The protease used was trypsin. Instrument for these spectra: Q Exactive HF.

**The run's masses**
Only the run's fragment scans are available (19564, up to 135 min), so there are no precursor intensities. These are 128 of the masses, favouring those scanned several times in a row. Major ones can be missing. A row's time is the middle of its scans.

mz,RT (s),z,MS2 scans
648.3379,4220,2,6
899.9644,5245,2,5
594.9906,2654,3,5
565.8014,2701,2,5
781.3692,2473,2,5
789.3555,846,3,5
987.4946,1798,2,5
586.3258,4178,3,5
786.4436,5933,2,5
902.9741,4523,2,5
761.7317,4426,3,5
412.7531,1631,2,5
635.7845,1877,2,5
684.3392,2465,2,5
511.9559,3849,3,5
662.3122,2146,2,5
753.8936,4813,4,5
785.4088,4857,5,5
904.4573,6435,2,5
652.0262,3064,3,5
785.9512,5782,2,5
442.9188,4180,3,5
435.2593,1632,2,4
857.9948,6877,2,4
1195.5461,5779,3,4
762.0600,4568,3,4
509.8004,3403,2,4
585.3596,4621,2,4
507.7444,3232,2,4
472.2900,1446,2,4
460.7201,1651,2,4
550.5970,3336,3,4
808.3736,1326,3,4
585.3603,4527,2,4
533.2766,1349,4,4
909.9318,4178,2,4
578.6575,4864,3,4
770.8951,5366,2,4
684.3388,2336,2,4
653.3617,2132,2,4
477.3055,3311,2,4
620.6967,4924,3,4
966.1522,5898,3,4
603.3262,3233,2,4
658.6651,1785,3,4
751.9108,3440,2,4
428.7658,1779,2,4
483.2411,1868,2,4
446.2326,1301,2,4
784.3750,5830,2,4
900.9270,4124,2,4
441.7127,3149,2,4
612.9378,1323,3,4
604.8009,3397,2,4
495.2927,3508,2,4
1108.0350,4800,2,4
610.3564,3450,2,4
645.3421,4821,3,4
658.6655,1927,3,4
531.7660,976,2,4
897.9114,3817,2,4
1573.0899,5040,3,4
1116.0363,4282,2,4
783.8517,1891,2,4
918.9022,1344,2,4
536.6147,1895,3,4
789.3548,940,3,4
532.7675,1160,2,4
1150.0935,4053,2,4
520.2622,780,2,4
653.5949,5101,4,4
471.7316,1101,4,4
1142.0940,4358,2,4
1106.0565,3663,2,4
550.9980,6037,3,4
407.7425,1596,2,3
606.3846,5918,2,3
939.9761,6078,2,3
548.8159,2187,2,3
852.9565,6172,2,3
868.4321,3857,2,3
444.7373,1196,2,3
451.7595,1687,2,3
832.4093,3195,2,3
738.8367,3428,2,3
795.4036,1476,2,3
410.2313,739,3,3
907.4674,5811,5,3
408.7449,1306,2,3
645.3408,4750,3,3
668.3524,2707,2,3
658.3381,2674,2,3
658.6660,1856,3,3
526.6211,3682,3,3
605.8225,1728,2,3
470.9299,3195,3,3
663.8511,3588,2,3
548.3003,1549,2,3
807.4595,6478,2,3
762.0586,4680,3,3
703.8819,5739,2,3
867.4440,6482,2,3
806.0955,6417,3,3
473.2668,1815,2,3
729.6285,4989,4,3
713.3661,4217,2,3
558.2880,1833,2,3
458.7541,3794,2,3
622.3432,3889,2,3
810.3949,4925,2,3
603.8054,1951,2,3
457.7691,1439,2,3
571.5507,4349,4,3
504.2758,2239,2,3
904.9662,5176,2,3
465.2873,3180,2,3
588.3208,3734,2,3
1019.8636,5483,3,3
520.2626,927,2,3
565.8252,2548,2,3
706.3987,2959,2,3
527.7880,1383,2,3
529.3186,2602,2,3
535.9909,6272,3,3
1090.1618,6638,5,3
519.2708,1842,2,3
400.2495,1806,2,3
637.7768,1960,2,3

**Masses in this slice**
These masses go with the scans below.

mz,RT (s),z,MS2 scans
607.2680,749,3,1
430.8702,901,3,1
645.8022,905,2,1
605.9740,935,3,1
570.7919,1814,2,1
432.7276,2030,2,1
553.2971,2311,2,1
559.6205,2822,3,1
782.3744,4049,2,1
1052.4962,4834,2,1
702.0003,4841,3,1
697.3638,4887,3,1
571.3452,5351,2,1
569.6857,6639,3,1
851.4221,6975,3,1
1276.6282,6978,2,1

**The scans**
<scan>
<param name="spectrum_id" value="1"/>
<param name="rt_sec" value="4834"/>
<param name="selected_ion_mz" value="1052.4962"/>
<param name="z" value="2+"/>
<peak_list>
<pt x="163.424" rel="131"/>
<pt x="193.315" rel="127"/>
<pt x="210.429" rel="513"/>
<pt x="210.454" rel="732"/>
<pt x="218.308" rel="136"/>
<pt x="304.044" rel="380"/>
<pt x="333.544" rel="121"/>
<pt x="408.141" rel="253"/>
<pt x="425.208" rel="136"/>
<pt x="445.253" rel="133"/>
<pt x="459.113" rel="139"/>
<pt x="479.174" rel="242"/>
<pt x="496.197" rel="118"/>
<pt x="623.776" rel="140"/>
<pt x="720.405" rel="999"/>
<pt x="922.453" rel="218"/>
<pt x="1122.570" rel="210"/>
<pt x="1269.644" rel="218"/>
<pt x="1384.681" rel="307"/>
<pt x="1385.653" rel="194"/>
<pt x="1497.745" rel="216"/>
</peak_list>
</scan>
ID: DEYAQIDFTVSDPVVSYR
Match probability: 0.99
Other candidates: none in contention
Identified fragments: 408.141 is b_3, 425.208 is y_3, 479.174 is b_4, 720.405 is y_6, 922.453 is y_8, 1122.570 is y_10, 1269.644 is y_11, 1384.681 is y_12, 1497.745 is y_13

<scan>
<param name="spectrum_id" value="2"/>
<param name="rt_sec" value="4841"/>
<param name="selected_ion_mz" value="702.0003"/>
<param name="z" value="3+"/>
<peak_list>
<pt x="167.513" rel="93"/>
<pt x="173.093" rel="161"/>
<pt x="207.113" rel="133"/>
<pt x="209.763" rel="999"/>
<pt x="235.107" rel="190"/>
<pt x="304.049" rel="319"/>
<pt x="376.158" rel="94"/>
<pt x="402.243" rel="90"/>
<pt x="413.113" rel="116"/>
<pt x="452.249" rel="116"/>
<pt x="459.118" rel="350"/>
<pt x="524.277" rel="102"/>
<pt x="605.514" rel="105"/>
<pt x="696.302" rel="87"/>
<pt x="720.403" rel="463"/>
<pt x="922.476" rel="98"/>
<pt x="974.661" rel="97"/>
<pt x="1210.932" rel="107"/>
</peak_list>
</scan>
ID: DEYAQIDFTVSDPVVSYR
Match probability: 0.60
Other candidates: none in contention
Identified fragments: 524.277 is y_4, 720.403 is y_6, 922.476 is y_8

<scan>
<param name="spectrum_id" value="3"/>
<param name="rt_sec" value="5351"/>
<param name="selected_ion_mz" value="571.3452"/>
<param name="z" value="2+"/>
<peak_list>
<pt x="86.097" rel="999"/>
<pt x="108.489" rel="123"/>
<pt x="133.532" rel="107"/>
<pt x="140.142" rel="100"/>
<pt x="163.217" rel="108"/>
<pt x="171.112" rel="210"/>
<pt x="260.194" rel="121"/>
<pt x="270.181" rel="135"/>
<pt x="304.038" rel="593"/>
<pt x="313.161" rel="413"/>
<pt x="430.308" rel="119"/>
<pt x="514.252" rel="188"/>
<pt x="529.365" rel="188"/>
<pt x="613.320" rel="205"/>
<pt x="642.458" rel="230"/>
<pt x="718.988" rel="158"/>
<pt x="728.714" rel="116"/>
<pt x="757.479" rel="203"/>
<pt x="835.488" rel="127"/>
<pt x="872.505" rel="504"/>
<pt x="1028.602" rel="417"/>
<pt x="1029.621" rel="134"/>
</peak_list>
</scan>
ID: LGVDDIVAVLK
Match probability: 0.99
Other candidates: none in contention
Identified fragments: 86.097 is immonium L/I, 171.112 is b_2, 260.194 is y_2, 270.181 is b_3, 430.308 is y_4, 529.365 is y_5, 613.320 is b_6, 642.458 is y_6, 757.479 is y_7, 872.505 is y_8, 1028.602 is y_10

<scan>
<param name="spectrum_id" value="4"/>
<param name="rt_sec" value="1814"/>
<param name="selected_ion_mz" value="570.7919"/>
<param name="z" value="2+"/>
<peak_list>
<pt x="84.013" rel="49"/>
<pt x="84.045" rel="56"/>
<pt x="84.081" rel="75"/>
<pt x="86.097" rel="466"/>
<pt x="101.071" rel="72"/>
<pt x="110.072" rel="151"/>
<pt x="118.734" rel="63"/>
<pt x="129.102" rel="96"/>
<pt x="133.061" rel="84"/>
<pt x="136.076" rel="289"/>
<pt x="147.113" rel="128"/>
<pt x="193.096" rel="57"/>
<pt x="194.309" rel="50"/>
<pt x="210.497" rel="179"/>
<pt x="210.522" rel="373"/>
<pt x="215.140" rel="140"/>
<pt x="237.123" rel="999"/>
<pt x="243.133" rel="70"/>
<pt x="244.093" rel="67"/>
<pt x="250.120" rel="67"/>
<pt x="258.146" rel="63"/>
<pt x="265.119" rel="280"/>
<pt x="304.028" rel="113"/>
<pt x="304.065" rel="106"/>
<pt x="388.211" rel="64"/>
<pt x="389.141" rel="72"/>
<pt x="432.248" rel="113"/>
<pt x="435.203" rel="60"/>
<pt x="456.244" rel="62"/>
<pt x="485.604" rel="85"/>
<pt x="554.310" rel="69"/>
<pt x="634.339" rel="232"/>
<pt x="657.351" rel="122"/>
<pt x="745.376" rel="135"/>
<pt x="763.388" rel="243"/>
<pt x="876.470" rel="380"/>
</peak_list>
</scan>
ID: TYIETTGLDK
Match probability: 0.99
Other candidates: none in contention
Identified fragments: 84.045 is immonium E-18, 84.081 is immonium K-17, 86.097 is immonium L/I, 129.102 is y_1-18, 136.076 is immonium Y, 147.113 is y_1, 215.140 is internal-IE-28, 237.123 is a_2, 243.133 is internal-IE, 258.146 is y_5-18^2, 265.119 is b_2, 432.248 is y_4, 634.339 is y_6, 745.376 is y_7-18, 763.388 is y_7, 876.470 is y_8

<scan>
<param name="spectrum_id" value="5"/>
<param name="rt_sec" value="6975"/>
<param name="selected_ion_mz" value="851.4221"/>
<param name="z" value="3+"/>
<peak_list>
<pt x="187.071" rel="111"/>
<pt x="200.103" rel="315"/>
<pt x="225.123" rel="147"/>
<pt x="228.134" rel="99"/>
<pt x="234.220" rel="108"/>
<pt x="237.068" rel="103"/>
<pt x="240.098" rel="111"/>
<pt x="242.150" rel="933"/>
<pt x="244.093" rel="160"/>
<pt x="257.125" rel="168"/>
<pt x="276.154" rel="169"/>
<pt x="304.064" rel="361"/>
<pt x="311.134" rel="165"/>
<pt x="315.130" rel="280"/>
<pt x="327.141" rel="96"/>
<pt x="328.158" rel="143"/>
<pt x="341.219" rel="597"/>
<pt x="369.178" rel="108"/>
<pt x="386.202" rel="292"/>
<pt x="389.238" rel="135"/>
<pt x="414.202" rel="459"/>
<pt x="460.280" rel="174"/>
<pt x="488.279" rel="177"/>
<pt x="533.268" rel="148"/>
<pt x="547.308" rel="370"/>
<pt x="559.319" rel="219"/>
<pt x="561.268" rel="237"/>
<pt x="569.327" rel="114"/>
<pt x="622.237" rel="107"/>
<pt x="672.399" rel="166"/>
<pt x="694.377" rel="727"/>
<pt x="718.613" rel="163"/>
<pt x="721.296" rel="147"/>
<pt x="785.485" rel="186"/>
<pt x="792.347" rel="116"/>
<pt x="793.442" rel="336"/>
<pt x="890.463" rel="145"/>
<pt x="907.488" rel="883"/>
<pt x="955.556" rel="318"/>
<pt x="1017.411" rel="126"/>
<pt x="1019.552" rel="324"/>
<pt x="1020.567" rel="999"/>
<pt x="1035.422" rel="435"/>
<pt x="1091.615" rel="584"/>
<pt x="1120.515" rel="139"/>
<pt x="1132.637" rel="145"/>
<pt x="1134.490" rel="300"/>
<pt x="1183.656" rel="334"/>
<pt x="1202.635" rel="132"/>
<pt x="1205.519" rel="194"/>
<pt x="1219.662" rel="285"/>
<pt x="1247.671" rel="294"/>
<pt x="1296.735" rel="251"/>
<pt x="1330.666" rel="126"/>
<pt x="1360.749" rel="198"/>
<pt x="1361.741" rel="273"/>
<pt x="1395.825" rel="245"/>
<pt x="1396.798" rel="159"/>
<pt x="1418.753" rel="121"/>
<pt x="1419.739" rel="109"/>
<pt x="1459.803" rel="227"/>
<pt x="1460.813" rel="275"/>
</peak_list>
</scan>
ID: AGGEVFTDEEVAQQALNVFSALEK
Match probability: 0.99
Other candidates: none in contention
Identified fragments: 187.071 is internal-GE, 200.103 is internal-AQ, 228.134 is internal-LN, 244.093 is internal-GGE, 257.125 is internal-QQ, 276.154 is y_2, 315.130 is b_4, 328.158 is internal-AQQ, 386.202 is a_5, 389.238 is y_3, 414.202 is b_5, 460.280 is y_4, 533.268 is a_6, 547.308 is y_5, 561.268 is b_6, 694.377 is y_6, 793.442 is y_7, 890.463 is y_8-17, 907.488 is y_8, 1017.411 is b_10-18, 1020.567 is y_9, 1035.422 is b_10, 1091.615 is y_10, 1134.490 is b_11, 1202.635 is y_11-17, 1205.519 is b_12, 1219.662 is y_11, 1418.753 is y_13
Apparently also in the isolation window: IQVIDISM[Oxidation]ILAEAIR/2 at m/z 850.98, with 242.150 is b_2, 341.219 is b_3, 488.279 is y_4, 559.319 is y_5, 569.327 is b_5, 672.399 is y_6, 785.485 is y_7, 1019.552 is y_9, 1132.637 is y_10, 1247.671 is y_11, 1360.749 is y_12

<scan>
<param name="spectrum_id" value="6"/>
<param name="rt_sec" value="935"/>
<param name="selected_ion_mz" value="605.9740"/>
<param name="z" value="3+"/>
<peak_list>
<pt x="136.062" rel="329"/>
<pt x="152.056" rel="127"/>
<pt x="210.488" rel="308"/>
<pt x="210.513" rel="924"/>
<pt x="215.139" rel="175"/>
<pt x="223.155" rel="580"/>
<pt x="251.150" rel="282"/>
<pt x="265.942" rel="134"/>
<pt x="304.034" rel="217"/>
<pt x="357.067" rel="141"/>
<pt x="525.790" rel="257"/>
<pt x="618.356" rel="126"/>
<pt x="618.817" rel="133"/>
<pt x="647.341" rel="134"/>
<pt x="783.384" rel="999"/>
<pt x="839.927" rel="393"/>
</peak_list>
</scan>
ID: HIAEEADRKYEEVAR
Match probability: 0.80
Other candidates: none in contention
Identified fragments: 223.155 is a_2, 251.150 is b_2, 525.790 is y_8^2, 618.817 is y_10^2, 783.384 is y_13^2, 839.927 is y_14^2

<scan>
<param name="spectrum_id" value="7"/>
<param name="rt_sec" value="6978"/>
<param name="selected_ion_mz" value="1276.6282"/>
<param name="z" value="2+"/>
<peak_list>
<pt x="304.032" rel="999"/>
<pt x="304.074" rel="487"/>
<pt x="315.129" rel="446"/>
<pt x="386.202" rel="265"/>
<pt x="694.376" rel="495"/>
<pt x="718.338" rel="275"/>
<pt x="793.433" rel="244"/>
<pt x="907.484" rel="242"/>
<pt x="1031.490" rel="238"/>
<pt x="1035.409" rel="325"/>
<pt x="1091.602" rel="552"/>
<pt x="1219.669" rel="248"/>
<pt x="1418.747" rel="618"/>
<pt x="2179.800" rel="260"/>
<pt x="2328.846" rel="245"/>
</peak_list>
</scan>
Same neutral mass as scan 5, at another charge and at about the same time. Recurring here: scan 5's b_4, b_10, y_6, y_7, y_8, y_10, y_11 and y_13.
ID: AGGEVFTDEEVAQQALNVFSALEK
Match probability: 0.90
Other candidates: none in contention
Identified fragments: 315.129 is b_4, 694.376 is y_6, 793.433 is y_7, 907.484 is y_8, 1035.409 is b_10, 1091.602 is y_10, 1219.669 is y_11, 1418.747 is y_13

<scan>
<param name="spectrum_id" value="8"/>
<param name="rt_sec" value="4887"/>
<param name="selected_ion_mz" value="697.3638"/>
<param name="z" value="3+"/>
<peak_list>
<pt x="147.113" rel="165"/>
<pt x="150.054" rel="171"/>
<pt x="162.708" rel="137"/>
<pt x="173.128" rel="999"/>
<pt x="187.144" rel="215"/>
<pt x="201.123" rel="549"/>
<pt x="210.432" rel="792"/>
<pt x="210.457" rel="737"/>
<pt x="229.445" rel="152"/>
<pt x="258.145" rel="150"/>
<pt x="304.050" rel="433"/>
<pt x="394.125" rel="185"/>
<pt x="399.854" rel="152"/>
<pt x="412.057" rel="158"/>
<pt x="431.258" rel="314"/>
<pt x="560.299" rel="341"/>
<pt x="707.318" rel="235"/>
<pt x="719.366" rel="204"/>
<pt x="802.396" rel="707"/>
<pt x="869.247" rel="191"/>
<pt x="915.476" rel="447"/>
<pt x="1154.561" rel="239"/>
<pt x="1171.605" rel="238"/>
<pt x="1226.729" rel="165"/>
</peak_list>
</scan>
ID: SLLDYDIVQQINQEGVQK
Match probability: 0.90
Other candidates: none in contention
Identified fragments: 147.113 is y_1, 173.128 is a_2, 201.123 is b_2, 258.145 is y_2-17, 394.125 is internal-DYD, 431.258 is y_4, 560.299 is y_5, 707.318 is b_6, 802.396 is y_7, 915.476 is y_8, 1154.561 is y_10-17, 1171.605 is y_10

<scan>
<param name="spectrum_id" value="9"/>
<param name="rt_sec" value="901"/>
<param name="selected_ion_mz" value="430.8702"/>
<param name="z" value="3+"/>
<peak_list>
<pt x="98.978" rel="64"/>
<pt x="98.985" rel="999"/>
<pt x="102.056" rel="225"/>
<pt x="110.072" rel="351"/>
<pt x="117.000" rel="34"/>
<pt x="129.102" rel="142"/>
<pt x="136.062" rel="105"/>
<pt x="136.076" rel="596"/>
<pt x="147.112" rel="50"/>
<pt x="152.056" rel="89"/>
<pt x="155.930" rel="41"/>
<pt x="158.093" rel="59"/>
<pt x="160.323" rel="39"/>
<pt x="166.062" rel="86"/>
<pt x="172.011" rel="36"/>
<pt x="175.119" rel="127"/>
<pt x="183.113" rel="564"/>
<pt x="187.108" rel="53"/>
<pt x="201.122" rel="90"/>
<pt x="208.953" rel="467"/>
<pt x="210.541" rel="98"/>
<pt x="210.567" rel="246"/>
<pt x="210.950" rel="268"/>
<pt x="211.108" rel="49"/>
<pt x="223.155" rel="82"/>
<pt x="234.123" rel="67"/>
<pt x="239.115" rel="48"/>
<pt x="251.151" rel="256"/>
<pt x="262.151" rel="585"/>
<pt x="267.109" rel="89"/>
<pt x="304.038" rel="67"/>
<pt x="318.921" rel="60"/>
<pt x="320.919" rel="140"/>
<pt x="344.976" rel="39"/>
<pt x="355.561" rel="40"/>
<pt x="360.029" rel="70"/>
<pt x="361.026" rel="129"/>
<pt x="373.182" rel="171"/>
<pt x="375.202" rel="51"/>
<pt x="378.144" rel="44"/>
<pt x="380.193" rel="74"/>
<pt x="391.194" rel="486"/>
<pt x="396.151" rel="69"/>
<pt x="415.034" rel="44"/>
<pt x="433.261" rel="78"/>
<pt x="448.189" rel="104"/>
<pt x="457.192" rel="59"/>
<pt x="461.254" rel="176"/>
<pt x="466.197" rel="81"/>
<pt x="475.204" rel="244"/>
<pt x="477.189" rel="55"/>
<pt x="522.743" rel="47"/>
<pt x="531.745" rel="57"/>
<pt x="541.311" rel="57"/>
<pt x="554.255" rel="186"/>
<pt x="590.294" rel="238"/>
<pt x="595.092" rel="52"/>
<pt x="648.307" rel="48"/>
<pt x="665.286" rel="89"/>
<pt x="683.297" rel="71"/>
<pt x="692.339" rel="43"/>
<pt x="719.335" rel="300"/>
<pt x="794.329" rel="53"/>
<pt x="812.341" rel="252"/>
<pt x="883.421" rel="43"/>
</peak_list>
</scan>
ID: EVLHEEYESR
Match probability: 0.99
Other candidates: none in contention
Identified fragments: 102.056 is a_1, 110.072 is immonium H, 136.076 is immonium Y, 158.093 is y_1-17, 175.119 is y_1, 201.122 is a_2, 211.108 is b_2-18, 223.155 is internal-LH-28, 239.115 is internal-HE-28, 251.151 is internal-LH, 262.151 is y_2, 267.109 is internal-HE, 373.182 is y_3-18, 378.144 is internal-HEE-18, 380.193 is internal-LHE, 391.194 is y_3, 396.151 is internal-HEE, 461.254 is b_4-18, 466.197 is y_7-18^2, 475.204 is y_7^2, 522.743 is y_8-18^2, 531.745 is y_8^2, 554.255 is y_4, 590.294 is b_5-18, 665.286 is y_5-18, 683.297 is y_5, 719.335 is b_6-18, 794.329 is y_6-18, 812.341 is y_6

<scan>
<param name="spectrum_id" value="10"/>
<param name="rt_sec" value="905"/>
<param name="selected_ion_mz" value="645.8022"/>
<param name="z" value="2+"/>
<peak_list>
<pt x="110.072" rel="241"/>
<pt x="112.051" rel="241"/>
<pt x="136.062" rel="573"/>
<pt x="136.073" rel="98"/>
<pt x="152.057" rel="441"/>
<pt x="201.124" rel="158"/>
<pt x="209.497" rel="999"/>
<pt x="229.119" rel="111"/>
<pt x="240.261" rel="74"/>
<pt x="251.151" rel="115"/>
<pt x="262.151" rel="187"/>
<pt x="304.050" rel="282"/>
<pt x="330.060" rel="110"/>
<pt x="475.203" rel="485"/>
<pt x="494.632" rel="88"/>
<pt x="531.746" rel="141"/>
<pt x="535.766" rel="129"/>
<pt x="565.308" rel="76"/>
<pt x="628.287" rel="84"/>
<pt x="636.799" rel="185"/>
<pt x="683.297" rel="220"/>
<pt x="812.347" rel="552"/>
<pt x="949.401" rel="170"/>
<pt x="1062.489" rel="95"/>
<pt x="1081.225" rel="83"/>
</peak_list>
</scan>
Same neutral mass as scan 9, at another charge and at about the same time. The peaks in common include that scan's y_2, y_5, y_6, y_7^2 and y_8^2.
ID: EVLHEEYESR
Match probability: 0.99
Other candidates: none in contention
Identified fragments: 110.072 is immonium H, 136.073 is immonium Y, 201.124 is a_2, 229.119 is b_2, 251.151 is internal-LH, 262.151 is y_2, 475.203 is y_7^2, 531.746 is y_8^2, 636.799 is precursor-18^2, 683.297 is y_5, 812.347 is y_6, 949.401 is y_7, 1062.489 is y_8

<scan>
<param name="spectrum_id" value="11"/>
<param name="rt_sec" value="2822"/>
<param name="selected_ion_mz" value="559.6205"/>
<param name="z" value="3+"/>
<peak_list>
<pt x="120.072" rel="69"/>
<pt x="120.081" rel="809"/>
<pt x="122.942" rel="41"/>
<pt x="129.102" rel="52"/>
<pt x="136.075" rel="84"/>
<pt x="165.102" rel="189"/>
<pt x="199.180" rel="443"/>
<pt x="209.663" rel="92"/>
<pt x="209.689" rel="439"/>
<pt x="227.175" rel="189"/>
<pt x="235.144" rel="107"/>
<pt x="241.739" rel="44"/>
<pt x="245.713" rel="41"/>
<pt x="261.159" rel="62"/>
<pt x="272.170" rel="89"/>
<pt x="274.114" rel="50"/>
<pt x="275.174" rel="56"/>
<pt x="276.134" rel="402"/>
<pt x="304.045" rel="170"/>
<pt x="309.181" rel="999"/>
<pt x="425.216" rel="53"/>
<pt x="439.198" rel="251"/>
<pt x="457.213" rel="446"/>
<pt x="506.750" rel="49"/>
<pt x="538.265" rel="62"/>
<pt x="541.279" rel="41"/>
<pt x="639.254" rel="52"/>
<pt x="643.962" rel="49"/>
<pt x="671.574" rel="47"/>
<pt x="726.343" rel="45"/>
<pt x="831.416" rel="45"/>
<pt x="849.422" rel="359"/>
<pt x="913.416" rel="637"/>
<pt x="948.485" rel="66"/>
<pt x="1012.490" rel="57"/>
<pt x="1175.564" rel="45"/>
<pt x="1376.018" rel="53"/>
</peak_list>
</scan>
ID: LLFQYVPQM[Oxidation]HEGAK
Match probability: 0.90
Other candidates: none in contention
Identified fragments: 120.081 is immonium F, 129.102 is y_1-18, 136.075 is immonium Y, 199.180 is a_2, 227.175 is b_2, 261.159 is internal-LF, 275.174 is y_3, 276.134 is internal-FQ, 425.216 is y_8-64^2, 439.198 is internal-FQY, 457.213 is y_8^2, 506.750 is y_9^2, 538.265 is internal-FQYV, 541.279 is y_5, 639.254 is internal-PQM[Oxidation]HE, 849.422 is y_8-64, 913.416 is y_8, 1012.490 is y_9, 1175.564 is y_10

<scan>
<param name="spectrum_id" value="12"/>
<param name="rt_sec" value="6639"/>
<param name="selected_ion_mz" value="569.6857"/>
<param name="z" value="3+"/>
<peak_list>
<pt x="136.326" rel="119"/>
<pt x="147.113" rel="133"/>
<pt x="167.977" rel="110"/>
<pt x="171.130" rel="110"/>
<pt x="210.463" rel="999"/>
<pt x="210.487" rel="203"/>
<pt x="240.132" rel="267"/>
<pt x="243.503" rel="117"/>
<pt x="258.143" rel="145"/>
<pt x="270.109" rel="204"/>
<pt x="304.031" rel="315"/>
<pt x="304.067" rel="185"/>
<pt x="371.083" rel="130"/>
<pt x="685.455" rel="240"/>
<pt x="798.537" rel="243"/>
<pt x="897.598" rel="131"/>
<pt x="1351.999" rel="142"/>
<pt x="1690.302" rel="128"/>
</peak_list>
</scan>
ID: GSIVGPDLAVLNLVLVK
Match probability: 0.90
Other candidates: none in contention
Identified fragments: 147.113 is y_1, 240.132 is b_3-18, 258.143 is b_3, 270.109 is internal-GPD, 685.455 is y_6, 798.537 is y_7, 897.598 is y_8

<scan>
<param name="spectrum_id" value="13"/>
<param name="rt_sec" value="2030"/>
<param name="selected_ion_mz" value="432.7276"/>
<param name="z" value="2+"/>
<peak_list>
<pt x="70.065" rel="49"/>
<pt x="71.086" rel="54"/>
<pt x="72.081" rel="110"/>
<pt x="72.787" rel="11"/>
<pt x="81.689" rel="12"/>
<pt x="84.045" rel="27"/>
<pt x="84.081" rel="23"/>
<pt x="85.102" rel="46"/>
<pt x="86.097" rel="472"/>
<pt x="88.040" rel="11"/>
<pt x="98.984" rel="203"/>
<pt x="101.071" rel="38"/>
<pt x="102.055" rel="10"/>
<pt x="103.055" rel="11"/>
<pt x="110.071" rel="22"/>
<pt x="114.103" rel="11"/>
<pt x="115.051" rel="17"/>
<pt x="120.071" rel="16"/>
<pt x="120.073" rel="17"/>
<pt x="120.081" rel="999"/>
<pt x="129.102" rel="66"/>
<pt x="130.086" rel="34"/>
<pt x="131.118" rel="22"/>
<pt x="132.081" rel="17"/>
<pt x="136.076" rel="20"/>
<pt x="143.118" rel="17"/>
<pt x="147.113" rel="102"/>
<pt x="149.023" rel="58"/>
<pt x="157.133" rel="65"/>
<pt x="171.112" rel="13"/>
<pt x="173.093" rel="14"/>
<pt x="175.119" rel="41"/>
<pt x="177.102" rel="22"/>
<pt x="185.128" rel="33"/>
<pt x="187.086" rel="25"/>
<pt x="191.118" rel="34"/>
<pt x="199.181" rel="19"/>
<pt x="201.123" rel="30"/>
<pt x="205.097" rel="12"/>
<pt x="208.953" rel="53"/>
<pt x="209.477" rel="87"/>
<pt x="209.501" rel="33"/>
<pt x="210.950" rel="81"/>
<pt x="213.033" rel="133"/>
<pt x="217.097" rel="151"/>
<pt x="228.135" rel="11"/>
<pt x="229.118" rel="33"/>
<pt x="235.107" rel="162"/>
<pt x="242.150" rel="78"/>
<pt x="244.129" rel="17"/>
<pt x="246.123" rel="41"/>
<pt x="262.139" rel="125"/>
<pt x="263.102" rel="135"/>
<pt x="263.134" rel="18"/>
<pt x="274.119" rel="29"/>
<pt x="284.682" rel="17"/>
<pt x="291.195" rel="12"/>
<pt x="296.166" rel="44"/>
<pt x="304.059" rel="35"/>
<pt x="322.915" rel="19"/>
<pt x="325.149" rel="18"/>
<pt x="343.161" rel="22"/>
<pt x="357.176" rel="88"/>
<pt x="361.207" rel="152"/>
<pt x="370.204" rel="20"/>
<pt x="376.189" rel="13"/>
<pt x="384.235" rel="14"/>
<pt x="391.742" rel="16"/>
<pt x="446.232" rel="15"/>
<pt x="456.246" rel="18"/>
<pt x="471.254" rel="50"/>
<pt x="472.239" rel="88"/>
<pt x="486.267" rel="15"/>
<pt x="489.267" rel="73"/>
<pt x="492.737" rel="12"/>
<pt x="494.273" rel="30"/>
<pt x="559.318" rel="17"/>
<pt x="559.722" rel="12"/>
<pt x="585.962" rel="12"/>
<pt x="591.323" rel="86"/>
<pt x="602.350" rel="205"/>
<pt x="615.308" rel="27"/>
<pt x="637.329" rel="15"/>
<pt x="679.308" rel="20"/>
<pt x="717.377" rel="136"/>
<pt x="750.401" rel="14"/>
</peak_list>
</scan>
ID: FDIQVDK
Match probability: 0.99
Other candidates: none in contention
Identified fragments: 72.081 is immonium V, 84.045 is immonium Q-17, 84.081 is immonium K-17, 86.097 is immonium L/I, 88.040 is immonium D, 101.071 is immonium Q, 120.081 is immonium F, 129.102 is y_1-18, 130.086 is y_1-17, 147.113 is y_1, 201.123 is internal-DI-28, 228.135 is internal-QV, 229.118 is internal-DI, 235.107 is a_2, 242.150 is internal-IQ, 244.129 is y_2-18, 262.139 is y_2, 263.102 is b_2, 343.161 is internal-QVD, 357.176 is internal-DIQ, 361.207 is y_3, 376.189 is b_3, 456.246 is internal-DIQV, 471.254 is y_4-18, 472.239 is y_4-17, 489.267 is y_4, 602.350 is y_5, 717.377 is y_6

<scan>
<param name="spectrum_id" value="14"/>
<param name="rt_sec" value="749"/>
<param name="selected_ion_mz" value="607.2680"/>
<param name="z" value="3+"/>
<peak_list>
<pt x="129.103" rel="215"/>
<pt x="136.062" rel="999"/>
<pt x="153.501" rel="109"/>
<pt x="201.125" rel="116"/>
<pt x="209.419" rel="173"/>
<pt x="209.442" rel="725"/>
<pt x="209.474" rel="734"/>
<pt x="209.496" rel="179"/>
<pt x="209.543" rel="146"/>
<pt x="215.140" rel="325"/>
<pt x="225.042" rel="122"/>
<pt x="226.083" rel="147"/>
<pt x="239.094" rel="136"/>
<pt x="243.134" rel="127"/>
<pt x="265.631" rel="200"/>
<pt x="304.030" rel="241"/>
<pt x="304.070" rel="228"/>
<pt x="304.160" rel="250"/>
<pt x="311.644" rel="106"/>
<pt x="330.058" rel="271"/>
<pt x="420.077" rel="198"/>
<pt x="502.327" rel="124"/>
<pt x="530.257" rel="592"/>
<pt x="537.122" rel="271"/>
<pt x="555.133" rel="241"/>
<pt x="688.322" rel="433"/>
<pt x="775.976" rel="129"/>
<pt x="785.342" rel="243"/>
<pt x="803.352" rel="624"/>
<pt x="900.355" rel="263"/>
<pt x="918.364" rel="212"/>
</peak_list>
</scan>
ID: AKDEDEETVDGTPEER
Match probability: 0.90
Other candidates: none in contention
Identified fragments: 265.631 is y_4^2, 304.160 is y_2, 530.257 is y_4, 688.322 is y_6, 785.342 is y_7-18, 803.352 is y_7, 900.355 is b_8-18, 918.364 is b_8

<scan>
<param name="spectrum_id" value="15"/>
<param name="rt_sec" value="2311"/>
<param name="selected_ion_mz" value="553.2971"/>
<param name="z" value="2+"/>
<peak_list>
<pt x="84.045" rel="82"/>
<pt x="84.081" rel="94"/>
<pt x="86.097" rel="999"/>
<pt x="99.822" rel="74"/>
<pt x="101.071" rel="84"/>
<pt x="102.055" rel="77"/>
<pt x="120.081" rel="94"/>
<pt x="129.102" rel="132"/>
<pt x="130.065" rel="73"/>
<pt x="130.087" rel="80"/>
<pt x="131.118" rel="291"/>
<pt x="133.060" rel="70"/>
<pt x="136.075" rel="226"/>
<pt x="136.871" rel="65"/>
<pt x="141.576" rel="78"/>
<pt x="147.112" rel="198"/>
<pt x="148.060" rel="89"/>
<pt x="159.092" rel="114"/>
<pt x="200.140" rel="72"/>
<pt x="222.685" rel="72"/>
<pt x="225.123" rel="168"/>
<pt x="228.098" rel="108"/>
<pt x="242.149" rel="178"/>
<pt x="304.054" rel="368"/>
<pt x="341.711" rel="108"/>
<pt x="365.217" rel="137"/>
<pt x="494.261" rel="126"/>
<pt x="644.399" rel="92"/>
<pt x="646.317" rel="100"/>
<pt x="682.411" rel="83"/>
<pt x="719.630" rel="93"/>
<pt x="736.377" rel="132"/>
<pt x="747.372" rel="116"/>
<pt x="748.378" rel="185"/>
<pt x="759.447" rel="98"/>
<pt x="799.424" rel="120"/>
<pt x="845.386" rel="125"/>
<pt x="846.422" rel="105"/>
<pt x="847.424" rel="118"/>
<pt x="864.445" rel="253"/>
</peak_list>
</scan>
ID: LQQELEAFK
Match probability: 0.99
Other candidates: none in contention
Identified fragments: 84.045 is immonium E-18, 84.081 is immonium K-17, 86.097 is immonium L/I, 101.071 is immonium Q, 102.055 is immonium E, 120.081 is immonium F, 129.102 is y_1-18, 130.087 is y_1-17, 147.112 is y_1, 225.123 is b_2-17, 242.149 is b_2, 365.217 is y_3, 494.261 is y_4, 847.424 is y_7-17, 864.445 is y_7

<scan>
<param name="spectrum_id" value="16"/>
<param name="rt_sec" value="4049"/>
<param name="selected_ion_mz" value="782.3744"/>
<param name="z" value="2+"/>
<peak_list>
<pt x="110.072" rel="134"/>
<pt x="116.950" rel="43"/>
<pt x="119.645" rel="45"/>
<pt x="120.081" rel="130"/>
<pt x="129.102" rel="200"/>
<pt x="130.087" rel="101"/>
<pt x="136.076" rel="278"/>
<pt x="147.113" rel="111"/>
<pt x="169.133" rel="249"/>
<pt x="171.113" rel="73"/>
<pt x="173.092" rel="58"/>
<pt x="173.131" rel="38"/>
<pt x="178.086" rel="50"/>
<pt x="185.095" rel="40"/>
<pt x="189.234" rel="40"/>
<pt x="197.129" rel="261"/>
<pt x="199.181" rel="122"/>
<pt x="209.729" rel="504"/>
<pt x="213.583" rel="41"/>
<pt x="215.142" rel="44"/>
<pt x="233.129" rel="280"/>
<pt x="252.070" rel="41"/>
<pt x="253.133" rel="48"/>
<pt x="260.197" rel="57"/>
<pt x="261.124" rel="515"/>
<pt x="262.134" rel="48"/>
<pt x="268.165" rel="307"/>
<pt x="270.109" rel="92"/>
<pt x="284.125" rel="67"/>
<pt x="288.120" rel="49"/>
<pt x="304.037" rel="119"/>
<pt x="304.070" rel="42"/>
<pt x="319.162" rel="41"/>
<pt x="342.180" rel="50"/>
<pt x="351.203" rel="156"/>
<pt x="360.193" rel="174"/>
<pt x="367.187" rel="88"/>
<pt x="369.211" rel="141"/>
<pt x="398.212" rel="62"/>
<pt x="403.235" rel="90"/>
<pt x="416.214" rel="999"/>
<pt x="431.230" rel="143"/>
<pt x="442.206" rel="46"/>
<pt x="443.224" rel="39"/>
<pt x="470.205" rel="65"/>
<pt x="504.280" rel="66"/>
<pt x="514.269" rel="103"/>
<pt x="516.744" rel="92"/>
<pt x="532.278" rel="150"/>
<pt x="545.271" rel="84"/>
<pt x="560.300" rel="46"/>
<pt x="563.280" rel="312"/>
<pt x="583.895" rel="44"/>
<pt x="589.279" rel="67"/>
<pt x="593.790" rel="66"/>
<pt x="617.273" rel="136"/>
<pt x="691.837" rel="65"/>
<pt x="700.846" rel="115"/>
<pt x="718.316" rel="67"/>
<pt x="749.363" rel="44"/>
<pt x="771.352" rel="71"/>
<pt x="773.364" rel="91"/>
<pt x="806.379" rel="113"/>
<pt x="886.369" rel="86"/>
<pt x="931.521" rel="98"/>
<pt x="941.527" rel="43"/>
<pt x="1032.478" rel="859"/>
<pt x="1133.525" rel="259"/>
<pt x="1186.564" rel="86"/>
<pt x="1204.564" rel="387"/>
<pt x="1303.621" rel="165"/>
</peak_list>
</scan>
ID: YPVATPEGWFPGDK
Match probability: 0.99
Other candidates: none in contention
Identified fragments: 120.081 is immonium F, 129.102 is y_1-18, 130.087 is y_1-17, 136.076 is immonium Y, 147.113 is y_1, 169.133 is internal-PV-28, 171.113 is internal-VA, 173.092 is internal-AT, 197.129 is internal-PV, 233.129 is a_2, 261.124 is b_2, 268.165 is internal-PVA, 270.109 is internal-PGD, 284.125 is internal-PEG, 319.162 is y_3, 342.180 is b_3-18, 360.193 is b_3, 369.211 is internal-PVAT, 403.235 is a_4, 416.214 is y_4, 431.230 is b_4, 470.205 is internal-PEGW, 504.280 is a_5, 514.269 is b_5-18, 516.744 is y_9^2, 532.278 is b_5, 545.271 is y_5-18, 563.280 is y_5, 617.273 is internal-PEGWF, 691.837 is y_13-18^2, 700.846 is y_13^2, 749.363 is y_6, 773.364 is precursor-18^2, 806.379 is y_7, 1032.478 is y_9, 1133.525 is y_10, 1186.564 is y_11-18, 1204.564 is y_11, 1303.621 is y_12

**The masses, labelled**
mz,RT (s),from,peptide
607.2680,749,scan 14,AKDEDEETVDGTPEER
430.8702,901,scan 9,EVLHEEYESR
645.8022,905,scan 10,EVLHEEYESR
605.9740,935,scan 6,HIAEEADRKYEEVAR (uncertain)
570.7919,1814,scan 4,TYIETTGLDK
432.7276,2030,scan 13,FDIQVDK
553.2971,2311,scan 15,LQQELEAFK
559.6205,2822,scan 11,LLFQYVPQM[Oxidation]HEGAK
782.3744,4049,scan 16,YPVATPEGWFPGDK
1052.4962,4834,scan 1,DEYAQIDFTVSDPVVSYR
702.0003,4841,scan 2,DEYAQIDFTVSDPVVSYR (uncertain)
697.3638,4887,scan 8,SLLDYDIVQQINQEGVQK
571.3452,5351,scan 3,LGVDDIVAVLK
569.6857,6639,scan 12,GSIVGPDLAVLNLVLVK
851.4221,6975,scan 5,AGGEVFTDEEVAQQALNVFSALEK
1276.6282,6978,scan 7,AGGEVFTDEEVAQQALNVFSALEK